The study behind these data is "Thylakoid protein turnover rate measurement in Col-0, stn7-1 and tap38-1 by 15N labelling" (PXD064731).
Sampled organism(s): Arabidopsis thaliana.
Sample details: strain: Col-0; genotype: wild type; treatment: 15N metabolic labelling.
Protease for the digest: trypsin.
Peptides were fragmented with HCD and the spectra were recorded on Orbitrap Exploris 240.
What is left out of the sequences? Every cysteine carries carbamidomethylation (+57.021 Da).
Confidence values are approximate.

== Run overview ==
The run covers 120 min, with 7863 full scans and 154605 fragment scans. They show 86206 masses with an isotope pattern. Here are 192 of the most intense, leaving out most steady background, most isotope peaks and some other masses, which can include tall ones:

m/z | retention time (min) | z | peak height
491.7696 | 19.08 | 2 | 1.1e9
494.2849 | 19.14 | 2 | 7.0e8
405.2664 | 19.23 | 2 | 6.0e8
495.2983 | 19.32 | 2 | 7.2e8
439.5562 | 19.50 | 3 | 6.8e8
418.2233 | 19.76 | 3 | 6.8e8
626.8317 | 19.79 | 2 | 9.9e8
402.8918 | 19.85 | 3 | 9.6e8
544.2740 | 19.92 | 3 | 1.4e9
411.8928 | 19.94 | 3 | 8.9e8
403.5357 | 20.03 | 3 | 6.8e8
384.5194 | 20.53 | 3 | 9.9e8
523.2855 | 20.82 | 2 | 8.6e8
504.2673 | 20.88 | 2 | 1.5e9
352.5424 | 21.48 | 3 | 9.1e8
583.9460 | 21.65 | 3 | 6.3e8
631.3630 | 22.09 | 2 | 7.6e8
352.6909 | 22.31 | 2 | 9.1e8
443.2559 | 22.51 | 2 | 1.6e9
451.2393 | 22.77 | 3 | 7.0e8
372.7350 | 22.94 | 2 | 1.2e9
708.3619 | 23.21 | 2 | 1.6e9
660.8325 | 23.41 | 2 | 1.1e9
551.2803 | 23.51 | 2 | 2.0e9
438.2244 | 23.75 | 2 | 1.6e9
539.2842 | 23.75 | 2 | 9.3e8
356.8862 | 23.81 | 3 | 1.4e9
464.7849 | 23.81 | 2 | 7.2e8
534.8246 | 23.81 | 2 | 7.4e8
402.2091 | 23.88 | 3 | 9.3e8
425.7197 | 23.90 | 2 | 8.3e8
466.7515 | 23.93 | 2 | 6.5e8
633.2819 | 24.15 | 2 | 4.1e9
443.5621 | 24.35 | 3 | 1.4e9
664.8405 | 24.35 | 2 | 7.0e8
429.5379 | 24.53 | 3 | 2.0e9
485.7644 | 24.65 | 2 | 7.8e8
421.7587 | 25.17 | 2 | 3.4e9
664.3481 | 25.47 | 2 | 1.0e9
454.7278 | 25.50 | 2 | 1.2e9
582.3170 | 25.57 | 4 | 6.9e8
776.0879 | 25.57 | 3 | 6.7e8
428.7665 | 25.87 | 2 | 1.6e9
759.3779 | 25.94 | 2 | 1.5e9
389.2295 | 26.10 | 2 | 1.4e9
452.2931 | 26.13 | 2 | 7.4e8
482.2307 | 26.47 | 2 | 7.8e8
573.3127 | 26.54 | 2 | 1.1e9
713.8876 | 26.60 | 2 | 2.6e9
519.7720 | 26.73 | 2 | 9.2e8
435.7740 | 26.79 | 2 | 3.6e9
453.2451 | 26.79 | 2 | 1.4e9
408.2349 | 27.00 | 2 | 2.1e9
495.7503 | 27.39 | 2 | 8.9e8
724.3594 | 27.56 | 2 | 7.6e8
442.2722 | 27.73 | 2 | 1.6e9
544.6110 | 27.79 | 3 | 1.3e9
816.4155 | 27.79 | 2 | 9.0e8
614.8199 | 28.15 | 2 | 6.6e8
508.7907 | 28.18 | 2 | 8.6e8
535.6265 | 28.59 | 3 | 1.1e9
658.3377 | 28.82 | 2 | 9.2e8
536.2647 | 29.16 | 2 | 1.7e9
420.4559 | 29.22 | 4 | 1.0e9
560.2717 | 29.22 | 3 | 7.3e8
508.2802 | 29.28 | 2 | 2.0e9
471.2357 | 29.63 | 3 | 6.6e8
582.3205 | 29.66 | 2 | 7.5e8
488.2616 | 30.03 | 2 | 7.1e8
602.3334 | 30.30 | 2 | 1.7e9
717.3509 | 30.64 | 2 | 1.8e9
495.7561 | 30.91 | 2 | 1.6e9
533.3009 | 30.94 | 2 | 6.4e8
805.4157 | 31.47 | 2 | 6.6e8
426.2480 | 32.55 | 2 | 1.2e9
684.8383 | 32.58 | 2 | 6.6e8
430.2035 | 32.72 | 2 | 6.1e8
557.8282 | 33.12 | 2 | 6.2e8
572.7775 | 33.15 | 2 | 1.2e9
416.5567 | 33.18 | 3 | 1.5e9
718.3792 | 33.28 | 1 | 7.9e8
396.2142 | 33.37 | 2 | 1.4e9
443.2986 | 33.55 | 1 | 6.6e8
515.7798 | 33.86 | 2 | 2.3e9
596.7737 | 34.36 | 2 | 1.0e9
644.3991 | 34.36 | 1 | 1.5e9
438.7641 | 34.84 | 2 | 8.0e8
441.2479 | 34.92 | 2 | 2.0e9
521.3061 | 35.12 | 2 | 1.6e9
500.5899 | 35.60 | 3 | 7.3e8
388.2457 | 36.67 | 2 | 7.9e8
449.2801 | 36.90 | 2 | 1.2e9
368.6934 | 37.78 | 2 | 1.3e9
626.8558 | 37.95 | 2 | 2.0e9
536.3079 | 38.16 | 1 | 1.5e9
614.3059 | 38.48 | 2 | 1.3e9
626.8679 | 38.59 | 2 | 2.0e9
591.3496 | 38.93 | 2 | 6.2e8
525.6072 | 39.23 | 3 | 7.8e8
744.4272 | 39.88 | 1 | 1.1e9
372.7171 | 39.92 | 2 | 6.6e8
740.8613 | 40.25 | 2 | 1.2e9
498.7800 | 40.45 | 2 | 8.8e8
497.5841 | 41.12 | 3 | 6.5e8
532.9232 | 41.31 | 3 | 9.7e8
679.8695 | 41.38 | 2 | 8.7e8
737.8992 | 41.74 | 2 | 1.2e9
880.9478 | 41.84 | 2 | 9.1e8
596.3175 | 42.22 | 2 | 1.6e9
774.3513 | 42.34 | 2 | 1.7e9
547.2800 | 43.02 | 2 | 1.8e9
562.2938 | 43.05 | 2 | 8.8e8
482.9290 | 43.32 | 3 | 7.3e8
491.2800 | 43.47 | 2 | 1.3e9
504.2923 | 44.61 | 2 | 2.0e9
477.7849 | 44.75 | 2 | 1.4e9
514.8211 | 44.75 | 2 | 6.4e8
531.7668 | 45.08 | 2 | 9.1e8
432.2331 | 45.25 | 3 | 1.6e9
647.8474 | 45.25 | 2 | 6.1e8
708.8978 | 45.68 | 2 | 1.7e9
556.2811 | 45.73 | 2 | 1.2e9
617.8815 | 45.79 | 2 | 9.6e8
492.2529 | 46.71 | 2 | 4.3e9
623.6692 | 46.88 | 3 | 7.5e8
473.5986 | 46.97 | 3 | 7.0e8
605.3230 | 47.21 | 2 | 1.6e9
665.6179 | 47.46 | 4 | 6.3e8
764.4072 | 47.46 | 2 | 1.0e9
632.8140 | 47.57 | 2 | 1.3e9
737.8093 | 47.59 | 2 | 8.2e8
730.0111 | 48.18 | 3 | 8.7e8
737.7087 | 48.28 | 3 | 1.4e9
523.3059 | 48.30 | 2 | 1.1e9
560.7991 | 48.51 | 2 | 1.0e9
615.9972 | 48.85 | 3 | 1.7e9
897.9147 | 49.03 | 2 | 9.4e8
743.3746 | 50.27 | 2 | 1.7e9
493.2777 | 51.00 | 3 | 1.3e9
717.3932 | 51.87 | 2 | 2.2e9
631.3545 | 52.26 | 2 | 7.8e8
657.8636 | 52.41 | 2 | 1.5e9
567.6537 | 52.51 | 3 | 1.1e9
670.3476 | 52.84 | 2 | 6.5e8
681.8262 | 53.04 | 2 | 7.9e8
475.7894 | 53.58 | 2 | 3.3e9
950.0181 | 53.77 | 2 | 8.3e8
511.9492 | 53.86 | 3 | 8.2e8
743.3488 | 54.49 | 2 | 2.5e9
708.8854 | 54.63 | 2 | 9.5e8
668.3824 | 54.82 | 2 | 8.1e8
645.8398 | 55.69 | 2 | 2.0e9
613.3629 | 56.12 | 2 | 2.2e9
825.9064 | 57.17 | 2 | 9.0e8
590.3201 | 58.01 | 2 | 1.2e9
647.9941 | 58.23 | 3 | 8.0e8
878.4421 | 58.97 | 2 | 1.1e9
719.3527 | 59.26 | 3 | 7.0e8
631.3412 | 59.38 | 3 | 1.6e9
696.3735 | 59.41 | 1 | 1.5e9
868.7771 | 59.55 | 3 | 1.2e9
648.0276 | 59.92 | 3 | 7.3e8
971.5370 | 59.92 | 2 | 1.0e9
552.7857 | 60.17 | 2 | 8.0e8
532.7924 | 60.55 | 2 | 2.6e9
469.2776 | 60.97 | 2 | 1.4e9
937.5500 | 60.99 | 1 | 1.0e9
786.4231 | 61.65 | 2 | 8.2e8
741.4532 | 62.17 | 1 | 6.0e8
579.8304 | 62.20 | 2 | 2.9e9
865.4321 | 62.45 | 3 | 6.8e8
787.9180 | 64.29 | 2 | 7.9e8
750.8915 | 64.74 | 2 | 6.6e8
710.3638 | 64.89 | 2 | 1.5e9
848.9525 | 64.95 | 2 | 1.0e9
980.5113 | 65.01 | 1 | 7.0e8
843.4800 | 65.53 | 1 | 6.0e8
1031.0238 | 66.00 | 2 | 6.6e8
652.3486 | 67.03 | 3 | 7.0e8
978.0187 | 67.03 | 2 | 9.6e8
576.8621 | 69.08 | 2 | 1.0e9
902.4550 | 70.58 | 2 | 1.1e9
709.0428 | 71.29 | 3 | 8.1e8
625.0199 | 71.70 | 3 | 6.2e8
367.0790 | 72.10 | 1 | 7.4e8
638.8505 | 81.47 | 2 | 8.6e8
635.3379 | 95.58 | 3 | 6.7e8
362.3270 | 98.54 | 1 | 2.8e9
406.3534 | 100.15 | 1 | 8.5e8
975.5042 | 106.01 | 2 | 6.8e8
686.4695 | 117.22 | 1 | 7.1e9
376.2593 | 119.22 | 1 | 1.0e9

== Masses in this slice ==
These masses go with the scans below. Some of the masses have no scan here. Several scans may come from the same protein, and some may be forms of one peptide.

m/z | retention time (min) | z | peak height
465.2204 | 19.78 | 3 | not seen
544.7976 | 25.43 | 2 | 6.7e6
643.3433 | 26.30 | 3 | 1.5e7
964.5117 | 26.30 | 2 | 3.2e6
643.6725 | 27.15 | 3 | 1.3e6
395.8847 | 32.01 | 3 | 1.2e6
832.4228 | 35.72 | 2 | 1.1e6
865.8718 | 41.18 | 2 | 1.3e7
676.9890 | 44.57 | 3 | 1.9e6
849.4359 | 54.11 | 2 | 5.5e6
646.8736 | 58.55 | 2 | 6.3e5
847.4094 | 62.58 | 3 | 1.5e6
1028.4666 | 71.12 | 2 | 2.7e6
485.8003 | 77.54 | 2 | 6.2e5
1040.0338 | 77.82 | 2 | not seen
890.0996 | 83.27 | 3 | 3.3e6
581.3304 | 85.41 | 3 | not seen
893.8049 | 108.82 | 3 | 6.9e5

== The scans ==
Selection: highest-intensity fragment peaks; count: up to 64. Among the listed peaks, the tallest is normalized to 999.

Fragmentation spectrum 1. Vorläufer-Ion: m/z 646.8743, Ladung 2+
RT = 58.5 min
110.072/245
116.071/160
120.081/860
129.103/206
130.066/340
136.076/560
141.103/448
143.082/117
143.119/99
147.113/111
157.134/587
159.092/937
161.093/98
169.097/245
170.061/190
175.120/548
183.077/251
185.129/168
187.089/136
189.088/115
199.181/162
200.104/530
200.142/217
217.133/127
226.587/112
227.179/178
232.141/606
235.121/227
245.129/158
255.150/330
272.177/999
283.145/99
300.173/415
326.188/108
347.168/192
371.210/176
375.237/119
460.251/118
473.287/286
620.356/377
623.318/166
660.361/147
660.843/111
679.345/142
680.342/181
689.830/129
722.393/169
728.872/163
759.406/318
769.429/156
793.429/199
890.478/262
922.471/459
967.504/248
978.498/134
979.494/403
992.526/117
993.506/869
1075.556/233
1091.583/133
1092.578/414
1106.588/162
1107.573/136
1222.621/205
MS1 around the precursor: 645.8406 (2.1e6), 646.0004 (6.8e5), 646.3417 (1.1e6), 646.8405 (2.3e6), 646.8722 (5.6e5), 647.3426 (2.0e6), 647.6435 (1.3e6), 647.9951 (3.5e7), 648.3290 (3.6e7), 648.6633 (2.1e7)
Assignment: LLVPAYGSFIGR [0.90]
Matched peaks: 120.081: imm. F, 136.076: imm. Y, 175.120: y1, 199.181: a2, 227.179: b2, 232.141: y2, 967.504: y9

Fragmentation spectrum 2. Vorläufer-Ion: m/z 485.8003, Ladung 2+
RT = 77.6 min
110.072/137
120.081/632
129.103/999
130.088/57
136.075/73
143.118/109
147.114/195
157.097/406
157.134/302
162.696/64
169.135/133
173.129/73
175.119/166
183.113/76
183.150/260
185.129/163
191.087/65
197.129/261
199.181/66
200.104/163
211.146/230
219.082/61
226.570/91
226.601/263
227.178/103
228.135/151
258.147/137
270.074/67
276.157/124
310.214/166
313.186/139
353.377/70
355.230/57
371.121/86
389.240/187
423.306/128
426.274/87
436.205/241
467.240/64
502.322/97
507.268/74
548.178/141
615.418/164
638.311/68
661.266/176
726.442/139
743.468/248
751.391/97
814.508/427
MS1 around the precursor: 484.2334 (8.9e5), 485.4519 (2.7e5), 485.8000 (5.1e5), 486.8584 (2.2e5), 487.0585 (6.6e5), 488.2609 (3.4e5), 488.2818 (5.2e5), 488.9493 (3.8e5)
Assignment: GVAQLLIEK [0.99]
Matched peaks: 129.103: a2, 130.088: y1-NH3, 147.114: y1, 157.097: b2, 228.135: b3, 258.147: y2-H2O, 276.157: y2, 313.186: AQL internal, 389.240: y3, 426.274: AQLL internal, 502.322: y4, 615.418: y5, 726.442: y6-NH3, 743.468: y6, 814.508: y7

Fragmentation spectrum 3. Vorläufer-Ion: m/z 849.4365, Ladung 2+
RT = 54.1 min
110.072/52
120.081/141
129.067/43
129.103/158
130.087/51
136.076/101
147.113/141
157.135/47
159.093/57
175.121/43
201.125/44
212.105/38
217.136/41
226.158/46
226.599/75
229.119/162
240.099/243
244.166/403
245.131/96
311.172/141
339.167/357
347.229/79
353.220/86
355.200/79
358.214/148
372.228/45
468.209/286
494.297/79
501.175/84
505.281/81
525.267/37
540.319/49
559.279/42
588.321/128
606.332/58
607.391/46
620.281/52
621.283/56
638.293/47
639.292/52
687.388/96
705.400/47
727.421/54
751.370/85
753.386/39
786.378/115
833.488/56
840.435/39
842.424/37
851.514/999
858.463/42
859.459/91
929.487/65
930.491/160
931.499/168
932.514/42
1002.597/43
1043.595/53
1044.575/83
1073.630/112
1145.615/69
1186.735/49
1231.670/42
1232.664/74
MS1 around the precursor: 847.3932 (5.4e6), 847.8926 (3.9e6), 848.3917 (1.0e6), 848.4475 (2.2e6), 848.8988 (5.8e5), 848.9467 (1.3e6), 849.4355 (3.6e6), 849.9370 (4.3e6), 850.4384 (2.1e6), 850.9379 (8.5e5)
Assignment: (pyro)-QQVESTLAMQNLQPK [0.99]
Matched peaks: 129.103: y1-H2O, 130.087: y1-NH3, 147.113: y1, 212.105: a2, 226.158: y2-H2O, 240.099: b2, 244.166: y2, 311.172: a3, 339.167: b3, 355.200: y3-NH3, 372.228: y3, 468.209: b4, 727.421: y6, 751.370: b7-H2O, 840.435: p-H2O++, 858.463: y7, 929.487: y8

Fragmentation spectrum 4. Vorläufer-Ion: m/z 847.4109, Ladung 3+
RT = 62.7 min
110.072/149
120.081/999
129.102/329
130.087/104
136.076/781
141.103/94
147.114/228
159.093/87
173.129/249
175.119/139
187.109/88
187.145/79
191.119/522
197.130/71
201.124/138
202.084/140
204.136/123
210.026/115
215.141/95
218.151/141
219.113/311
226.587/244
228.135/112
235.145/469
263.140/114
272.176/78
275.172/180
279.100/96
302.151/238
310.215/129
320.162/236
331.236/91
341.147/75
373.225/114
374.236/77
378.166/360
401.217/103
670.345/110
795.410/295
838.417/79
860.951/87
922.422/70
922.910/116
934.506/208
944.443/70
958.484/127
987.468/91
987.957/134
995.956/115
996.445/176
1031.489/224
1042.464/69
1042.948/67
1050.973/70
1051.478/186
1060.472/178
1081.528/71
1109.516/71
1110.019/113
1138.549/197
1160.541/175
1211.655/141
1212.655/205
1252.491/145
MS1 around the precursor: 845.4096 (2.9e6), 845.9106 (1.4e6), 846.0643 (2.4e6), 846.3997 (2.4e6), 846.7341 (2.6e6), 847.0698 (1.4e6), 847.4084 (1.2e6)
Assignment: VYDVSSYMDEHPGGDDVLLAVAGK with an M+3 precursor [0.90]
Matched peaks: 110.072: imm. H, 129.102: y1-H2O, 130.087: y1-NH3, 136.076: imm. Y, 147.114: y1, 187.109: y2-NH3, 204.136: y2, 228.135: VAG internal, 235.145: a2, 263.140: b2, 275.172: y3, 374.236: y4, 378.166: b3, 987.468: y19++, 1211.655: y13, 1212.655: y13 M+1

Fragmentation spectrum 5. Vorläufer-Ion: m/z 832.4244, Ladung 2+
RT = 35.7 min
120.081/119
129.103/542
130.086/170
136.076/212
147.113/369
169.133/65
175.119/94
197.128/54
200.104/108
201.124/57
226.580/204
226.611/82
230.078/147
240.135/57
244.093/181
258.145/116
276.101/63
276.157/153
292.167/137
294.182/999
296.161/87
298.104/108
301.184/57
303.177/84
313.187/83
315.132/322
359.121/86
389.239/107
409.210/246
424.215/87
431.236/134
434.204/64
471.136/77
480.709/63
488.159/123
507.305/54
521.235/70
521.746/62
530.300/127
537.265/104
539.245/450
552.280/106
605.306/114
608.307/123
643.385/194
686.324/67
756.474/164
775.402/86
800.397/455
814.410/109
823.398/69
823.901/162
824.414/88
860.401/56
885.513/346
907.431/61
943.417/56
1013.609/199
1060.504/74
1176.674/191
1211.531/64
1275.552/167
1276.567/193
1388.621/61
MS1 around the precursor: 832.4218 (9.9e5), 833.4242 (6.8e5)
Assignment: DNEEYKEIIVQAGR [0.99]
Matched peaks: 136.076: imm. Y, 175.119: y1, 230.078: b2, 303.177: y3, 359.121: b3, 431.236: y4, 471.136: b4-NH3, 488.159: b4, 507.305: y9++, 530.300: y5, 608.307: b10-H2O++, 643.385: y6, 756.474: y7, 823.398: p-H2O++, 823.901: p-NH3++, 885.513: y8, 1013.609: y9, 1176.674: y10

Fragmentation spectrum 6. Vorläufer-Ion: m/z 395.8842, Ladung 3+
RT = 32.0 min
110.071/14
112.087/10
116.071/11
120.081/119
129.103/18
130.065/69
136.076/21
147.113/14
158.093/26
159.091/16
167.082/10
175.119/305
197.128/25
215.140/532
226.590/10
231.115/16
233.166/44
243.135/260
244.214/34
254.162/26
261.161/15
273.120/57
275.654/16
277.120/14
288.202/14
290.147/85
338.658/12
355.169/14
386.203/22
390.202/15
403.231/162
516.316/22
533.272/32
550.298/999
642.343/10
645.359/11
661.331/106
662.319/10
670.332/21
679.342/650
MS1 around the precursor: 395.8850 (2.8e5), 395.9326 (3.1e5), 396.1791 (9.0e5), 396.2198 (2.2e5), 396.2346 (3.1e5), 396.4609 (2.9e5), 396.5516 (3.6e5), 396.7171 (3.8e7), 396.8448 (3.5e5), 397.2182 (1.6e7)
Assignment: RPWTELIDR [0.99]
Matched peaks: 112.087: imm. R-NH3, 158.093: y1-NH3, 159.091: imm. W, 175.119: y1, 254.162: b2, 273.120: y2-NH3, 290.147: y2, 386.203: y3-NH3, 403.231: y3, 516.316: y4, 645.359: y5, 670.332: b5

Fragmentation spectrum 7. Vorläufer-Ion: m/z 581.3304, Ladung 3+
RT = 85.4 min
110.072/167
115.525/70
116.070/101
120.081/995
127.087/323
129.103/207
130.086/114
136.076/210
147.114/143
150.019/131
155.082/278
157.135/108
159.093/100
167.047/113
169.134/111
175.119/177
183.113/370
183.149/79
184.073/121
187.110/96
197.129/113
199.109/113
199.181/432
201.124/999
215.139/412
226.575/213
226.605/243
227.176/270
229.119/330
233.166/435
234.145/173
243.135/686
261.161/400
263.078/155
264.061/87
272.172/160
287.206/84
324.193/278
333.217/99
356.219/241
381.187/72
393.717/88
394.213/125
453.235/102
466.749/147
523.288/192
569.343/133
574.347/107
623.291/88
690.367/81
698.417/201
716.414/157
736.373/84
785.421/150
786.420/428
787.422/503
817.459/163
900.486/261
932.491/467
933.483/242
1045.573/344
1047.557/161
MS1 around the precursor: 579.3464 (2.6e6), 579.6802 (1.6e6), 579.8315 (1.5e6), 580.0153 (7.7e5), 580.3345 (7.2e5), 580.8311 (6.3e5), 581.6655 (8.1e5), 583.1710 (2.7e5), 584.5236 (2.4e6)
Assignment: EVLELLLDTFHVVSK [0.99]
Matched peaks: 110.072: imm. H, 120.081: imm. F, 129.103: y1-H2O, 130.086: y1-NH3, 147.114: y1, 201.124: a2, 229.119: b2, 234.145: y2, 324.193: b3-H2O, 333.217: y3, 356.219: LEL internal, 453.235: b4-H2O, 466.749: y8++, 523.288: y9++, 569.343: y5, 716.414: y6, 817.459: y7, 932.491: y8, 1045.573: y9

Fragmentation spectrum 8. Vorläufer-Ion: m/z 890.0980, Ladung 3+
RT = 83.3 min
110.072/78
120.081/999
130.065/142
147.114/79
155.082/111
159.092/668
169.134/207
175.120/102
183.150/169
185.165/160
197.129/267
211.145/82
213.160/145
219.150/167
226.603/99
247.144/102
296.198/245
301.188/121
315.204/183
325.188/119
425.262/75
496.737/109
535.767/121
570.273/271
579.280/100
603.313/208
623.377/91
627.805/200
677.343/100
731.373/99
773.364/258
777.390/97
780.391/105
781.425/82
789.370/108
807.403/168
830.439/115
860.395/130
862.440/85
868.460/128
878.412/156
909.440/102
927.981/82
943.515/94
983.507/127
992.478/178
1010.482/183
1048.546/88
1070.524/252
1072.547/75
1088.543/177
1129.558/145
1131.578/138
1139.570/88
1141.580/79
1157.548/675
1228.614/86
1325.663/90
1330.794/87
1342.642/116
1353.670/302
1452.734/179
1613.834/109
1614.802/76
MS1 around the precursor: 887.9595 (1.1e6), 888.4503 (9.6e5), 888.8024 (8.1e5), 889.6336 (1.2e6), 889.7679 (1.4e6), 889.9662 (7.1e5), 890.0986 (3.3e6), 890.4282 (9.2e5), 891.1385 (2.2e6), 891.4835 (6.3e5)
Assignment: TLKDSFDNAFTAM(ox)ISFQTKNSER with an M+1 precursor [0.50]
Matched peaks: 120.081: imm. F, 175.120: y1, 197.129: b2-H2O, 496.737: b9++, 570.273: b10++, 789.370: b7-H2O, 807.403: b7, 862.440: y7, 992.478: b9

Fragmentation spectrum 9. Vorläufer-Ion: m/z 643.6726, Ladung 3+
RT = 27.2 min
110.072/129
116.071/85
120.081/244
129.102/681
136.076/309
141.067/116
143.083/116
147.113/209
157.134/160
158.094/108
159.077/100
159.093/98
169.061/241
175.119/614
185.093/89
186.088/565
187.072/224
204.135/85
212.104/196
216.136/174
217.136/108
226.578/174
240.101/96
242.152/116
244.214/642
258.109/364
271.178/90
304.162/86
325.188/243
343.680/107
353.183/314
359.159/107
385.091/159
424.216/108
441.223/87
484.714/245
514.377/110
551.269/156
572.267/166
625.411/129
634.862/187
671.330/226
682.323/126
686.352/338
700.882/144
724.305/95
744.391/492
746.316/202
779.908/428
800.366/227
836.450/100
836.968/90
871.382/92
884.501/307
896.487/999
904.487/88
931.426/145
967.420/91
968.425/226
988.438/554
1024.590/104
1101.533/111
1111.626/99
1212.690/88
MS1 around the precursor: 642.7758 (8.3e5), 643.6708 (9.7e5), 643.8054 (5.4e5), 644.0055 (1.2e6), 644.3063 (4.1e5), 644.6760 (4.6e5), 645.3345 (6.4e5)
Assignment: EGALASSTTSKPLPEVGQ(deam)R [0.98]
Matched peaks: 158.094: y1-NH3, 159.077: a2, 169.061: b2-H2O, 175.119: y1, 187.072: b2, 240.101: b3-H2O, 242.152: GAL internal, 258.109: b3, 304.162: y2, 343.680: y6++, 353.183: b4-H2O, 424.216: b5-H2O, 572.267: y5-NH3, 686.352: y6, 700.882: y13++, 744.391: y14++, 779.908: y15++, 836.450: y16++, 896.487: y8, 1024.590: y9

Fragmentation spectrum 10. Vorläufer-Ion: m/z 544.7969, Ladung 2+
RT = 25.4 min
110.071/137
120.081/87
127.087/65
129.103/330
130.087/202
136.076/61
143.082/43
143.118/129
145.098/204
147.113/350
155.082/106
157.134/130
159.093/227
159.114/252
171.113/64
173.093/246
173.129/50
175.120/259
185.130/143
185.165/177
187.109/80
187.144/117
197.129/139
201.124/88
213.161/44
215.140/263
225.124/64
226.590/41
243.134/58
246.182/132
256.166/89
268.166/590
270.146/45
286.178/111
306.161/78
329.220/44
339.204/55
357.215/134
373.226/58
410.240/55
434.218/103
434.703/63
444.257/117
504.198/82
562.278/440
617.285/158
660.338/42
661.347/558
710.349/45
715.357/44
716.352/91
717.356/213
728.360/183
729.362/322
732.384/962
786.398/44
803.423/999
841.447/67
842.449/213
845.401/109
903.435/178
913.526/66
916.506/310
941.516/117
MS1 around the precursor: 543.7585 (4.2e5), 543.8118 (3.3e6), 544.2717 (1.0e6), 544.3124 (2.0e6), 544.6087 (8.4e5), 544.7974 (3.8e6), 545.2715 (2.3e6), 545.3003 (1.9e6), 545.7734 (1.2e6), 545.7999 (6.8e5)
Assignment: ATLAAVQQMR [0.99]
Matched peaks: 143.082: AA internal, 143.118: AV-CO internal, 145.098: a2, 155.082: b2-H2O, 157.134: LA-CO internal, 171.113: AV internal, 173.093: b2, 175.120: y1, 185.130: LA internal, 187.144: TL-CO internal, 197.129: TL-H2O internal, 215.140: TL internal, 256.166: LAA internal, 268.166: b3-H2O, 286.178: b3, 306.161: y2, 329.220: a4, 339.204: b4-H2O, 357.215: b4, 410.240: b5-H2O, 434.218: y3, 562.278: y4, 661.347: y5, 715.357: y6-NH3, 732.384: y6, 786.398: y7-NH3, 803.423: y7, 916.506: y8

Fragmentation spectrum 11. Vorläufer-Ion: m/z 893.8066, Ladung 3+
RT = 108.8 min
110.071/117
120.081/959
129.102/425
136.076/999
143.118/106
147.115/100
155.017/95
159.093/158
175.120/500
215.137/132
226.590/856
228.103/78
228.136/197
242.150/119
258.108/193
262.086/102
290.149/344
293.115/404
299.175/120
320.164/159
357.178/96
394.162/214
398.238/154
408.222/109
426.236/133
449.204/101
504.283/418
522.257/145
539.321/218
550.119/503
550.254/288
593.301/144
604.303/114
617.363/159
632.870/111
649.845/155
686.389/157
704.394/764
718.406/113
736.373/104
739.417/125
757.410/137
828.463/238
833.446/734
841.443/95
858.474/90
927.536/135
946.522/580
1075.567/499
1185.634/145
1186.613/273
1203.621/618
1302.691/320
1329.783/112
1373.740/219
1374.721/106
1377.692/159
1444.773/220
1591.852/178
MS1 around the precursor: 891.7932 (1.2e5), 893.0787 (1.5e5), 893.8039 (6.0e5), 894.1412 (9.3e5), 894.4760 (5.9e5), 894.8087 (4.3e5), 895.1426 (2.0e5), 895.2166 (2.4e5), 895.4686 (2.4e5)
Assignment: GVYETPGGTILFAAVQELESLTLDR [0.99]
Matched peaks: 120.081: imm. F, 129.102: a2, 136.076: imm. Y, 175.120: y1, 228.136: VQ internal, 242.150: AAV internal, 258.108: QE internal, 290.149: y2, 293.115: YE internal, 299.175: AVQ internal, 320.164: b3, 357.178: VQE internal, 394.162: YET internal, 408.222: y7-H2O++, 426.236: PGGTI internal, 449.204: b4, 504.283: y4, 522.257: a5, 539.321: PGGTIL internal, 550.254: b5, 593.301: y10-H2O++, 617.363: y5, 686.389: y6-H2O, 704.394: y6, 833.446: y7, 946.522: y8, 1075.567: y9, 1185.634: y10-H2O, 1186.613: y10-NH3, 1203.621: y10, 1302.691: y11, 1373.740: y12, 1377.692: b14, 1444.773: y13, 1591.852: y14

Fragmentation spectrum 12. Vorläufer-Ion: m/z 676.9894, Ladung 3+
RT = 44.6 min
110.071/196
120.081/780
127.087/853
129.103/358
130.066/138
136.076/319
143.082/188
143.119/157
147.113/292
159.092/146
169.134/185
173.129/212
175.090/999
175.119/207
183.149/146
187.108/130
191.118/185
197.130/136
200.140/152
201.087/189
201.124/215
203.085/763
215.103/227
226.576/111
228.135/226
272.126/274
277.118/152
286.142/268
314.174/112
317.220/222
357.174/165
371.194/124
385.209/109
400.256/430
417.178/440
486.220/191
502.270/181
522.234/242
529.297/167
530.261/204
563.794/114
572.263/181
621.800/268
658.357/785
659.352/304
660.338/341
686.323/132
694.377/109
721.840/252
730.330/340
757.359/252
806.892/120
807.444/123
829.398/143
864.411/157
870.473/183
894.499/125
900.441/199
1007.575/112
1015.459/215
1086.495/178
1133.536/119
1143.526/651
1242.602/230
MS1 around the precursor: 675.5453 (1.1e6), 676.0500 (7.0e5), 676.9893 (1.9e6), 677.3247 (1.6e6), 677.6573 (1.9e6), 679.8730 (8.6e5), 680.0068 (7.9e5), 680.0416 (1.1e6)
Assignment: AMVDVAAEVGADAVAHGCTGK [0.99]
Matched peaks: 110.071: imm. H, 129.103: y1-H2O, 147.113: y1, 175.090: a2, 187.108: y2-NH3, 203.085: b2, 228.135: VGA internal, 272.126: AAE internal, 286.142: DVA internal, 314.174: VDV internal, 371.194: VAAE internal, 385.209: VDVA internal, 417.178: b4, 522.234: y5, 572.263: y12++, 621.800: y13++, 686.323: y14++, 721.840: y15++, 730.330: y7, 757.359: y16++, 806.892: y17++, 829.398: y8, 864.411: y18++, 900.441: y9, 1015.459: y10, 1086.495: y11, 1143.526: y12, 1242.602: y13

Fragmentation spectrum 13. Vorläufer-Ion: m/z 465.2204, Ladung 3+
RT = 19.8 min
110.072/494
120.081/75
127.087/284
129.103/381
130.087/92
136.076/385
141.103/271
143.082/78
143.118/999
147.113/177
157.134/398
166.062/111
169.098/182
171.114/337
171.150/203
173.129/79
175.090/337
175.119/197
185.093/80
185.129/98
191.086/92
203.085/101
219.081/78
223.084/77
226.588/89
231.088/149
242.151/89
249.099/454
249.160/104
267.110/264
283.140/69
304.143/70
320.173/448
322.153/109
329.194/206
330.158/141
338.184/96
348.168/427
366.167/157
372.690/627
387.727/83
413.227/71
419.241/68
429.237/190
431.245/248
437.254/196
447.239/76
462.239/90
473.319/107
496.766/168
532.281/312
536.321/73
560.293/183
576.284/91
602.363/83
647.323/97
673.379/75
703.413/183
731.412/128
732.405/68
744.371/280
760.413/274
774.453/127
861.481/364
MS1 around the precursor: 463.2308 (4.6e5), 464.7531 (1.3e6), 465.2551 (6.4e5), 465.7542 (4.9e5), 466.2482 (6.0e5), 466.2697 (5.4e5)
Assignment: LYSMEEAATHNK [0.60]
Matched peaks: 110.072: imm. H, 129.103: y1-H2O, 130.087: y1-NH3, 136.076: imm. Y, 147.113: y1, 249.160: a2

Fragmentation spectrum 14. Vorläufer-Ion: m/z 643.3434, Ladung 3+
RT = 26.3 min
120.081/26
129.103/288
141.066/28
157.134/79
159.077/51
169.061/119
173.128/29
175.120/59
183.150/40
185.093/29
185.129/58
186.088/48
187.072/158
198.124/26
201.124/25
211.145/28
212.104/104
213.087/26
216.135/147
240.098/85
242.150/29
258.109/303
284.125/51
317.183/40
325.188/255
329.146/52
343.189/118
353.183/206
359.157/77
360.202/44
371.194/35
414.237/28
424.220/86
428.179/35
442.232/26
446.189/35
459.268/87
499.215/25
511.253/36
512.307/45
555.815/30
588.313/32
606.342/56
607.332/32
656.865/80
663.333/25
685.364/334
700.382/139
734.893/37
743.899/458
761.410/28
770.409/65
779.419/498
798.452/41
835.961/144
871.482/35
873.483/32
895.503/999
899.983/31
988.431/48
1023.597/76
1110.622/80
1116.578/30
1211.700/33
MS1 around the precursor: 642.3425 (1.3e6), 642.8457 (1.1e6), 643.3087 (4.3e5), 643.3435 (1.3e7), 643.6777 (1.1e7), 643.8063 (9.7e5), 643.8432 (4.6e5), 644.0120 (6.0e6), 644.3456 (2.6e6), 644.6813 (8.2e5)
Against scan 9, the neutral mass is about 0.99 Da lighter. Recurring here: scan 9's b2, b3 and y1. Moved by the same mass, divided by the ion's charge: that scan's y6 to 685.364, y6++ to 343.189, y8 to 895.503, y9 to 1023.597, y13++ to 700.382.
Assignment: EGALASSTTSKPLPEVGQR [0.99]
Matched peaks: 157.134: AL-CO internal, 159.077: a2, 169.061: b2-H2O, 175.120: y1, 183.150: PL-CO internal, 185.129: AL internal, 186.088: GQ internal, 187.072: b2, 198.124: SK-H2O internal, 211.145: PL internal, 216.135: SK internal, 240.098: b3-H2O, 242.150: GAL internal, 258.109: b3, 317.183: TSK internal, 343.189: y6++, 353.183: b4-H2O, 360.202: y3, 371.194: b4, 414.237: a5, 424.220: b5-H2O, 442.232: b5, 459.268: y4, 511.253: b6-H2O, 512.307: y9++, 555.815: y10++, 588.313: y5, 606.342: y11++, 656.865: y12++, 685.364: y6, 700.382: y13++, 734.893: y14-H2O++, 743.899: y14++, 770.409: y15-H2O++, 779.419: y15++, 798.452: y7, 835.961: y16++, 871.482: y17++, 895.503: y8, 899.983: y18++, 1023.597: y9, 1110.622: y10

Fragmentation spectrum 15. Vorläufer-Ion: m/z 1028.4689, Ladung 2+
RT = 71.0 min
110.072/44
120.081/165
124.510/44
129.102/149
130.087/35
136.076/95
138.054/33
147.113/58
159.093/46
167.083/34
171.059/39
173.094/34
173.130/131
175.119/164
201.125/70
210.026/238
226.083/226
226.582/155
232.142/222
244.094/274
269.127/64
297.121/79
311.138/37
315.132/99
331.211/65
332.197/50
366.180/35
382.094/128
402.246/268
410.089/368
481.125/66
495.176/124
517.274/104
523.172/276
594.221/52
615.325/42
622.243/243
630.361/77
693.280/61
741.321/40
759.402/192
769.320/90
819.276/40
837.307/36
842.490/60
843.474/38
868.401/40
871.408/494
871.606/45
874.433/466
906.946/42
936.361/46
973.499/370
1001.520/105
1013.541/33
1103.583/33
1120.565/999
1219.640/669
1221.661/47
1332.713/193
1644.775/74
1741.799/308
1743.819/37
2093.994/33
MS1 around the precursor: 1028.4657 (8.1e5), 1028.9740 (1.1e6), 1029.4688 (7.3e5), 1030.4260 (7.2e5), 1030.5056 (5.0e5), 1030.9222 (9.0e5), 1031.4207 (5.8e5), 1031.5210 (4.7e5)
Assignment: no confident match

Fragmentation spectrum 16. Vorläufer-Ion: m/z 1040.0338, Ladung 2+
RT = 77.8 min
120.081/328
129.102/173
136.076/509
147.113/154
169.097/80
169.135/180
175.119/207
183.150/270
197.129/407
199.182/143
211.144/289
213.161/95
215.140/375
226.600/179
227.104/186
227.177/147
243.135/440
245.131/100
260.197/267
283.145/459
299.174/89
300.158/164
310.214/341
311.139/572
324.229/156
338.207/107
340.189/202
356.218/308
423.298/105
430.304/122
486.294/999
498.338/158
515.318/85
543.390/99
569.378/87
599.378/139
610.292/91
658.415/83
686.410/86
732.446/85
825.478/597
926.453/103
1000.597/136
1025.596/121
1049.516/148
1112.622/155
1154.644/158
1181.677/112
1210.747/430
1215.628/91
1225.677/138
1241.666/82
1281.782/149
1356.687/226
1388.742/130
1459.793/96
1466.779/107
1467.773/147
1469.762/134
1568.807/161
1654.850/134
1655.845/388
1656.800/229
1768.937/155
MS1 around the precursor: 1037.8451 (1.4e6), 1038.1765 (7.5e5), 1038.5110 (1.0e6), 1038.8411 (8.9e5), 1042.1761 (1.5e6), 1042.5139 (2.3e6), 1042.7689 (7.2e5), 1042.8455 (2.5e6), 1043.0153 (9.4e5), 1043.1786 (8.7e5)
Assignment: YFIGELDESSLPEIPELK [0.99]
Matched peaks: 120.081: imm. F, 129.102: y1-H2O, 136.076: imm. Y, 147.113: y1, 183.150: LP-CO internal, 211.144: LP internal, 215.140: EL-CO internal, 227.104: PE internal, 243.135: EL internal, 260.197: y2, 283.145: a2, 300.158: IGE internal, 311.139: b2, 340.189: LPE internal, 486.294: y4, 599.378: y5, 610.292: b5, 825.478: y7, 1025.596: y9, 1112.622: y10, 1241.666: y11, 1356.687: y12, 1469.762: y13, 1655.845: y15, 1768.937: y16

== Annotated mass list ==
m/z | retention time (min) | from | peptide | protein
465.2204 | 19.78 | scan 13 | LYSMEEAATHNK (uncertain) | CB5-A, if the peptide is right
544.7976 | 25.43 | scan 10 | ATLAAVQQMR | rps5
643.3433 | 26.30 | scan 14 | EGALASSTTSKPLPEVGQR | ALB3
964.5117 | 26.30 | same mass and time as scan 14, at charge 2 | EGALASSTTSKPLPEVGQR | ALB3
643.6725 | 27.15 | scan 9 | EGALASSTTSKPLPEVGQ(deam)R | ALB3
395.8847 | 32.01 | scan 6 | RPWTELIDR | PRA1B1
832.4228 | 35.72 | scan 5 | DNEEYKEIIVQAGR | TOPTELOMERE.1
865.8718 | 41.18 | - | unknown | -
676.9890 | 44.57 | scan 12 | AMVDVAAEVGADAVAHGCTGK | Conserved oligomeric Golgi complex subunit 2 (A0A7G2F0N3)
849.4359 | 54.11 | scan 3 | (pyro)-QQVESTLAMQNLQPK | ALB3
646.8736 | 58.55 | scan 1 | LLVPAYGSFIGR | EXO70B1
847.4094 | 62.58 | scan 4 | VYDVSSYMDEHPGGDDVLLAVAGK with an M+3 precursor | CB5-A
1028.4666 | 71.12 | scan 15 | unknown | -
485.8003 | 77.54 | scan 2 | GVAQLLIEK | Patatin (A0A178W4A0)
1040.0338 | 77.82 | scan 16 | YFIGELDESSLPEIPELK | CB5-A
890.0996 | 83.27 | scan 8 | TLKDSFDNAFTAM(ox)ISFQTKNSER with an M+1 precursor (only a guess) | TOPTELOMERE.1, if the peptide is right
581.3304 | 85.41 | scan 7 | EVLELLLDTFHVVSK | Conserved oligomeric Golgi complex subunit 2 (A0A7G2F0N3)
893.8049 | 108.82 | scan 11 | GVYETPGGTILFAAVQELESLTLDR | Conserved oligomeric Golgi complex subunit 2 (A0A7G2F0N3)

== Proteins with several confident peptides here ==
- Scans 3, 9 and 14: 2 peptides of Inner membrane protein ALBINO3, chloroplastic (ALB3, Q8LBP4). These scans cover residues 161-175 and 433-451 of its 462 residues.
- Scans 4 and 16: 2 peptides of Cytochrome b5 isoform A (CB5-A, Q9FDW8). These scans cover residues 30-53 and 75-92 of its 135 residues. Scan 13 may belong here too.
- Scans 7, 11 and 12: 3 peptides of Conserved oligomeric Golgi complex subunit 2 (AT9943_LOCUS16582, A0A7G2F0N3). These scans cover residues 144-158, 925-945 and 1095-1119 of its 1224 residues.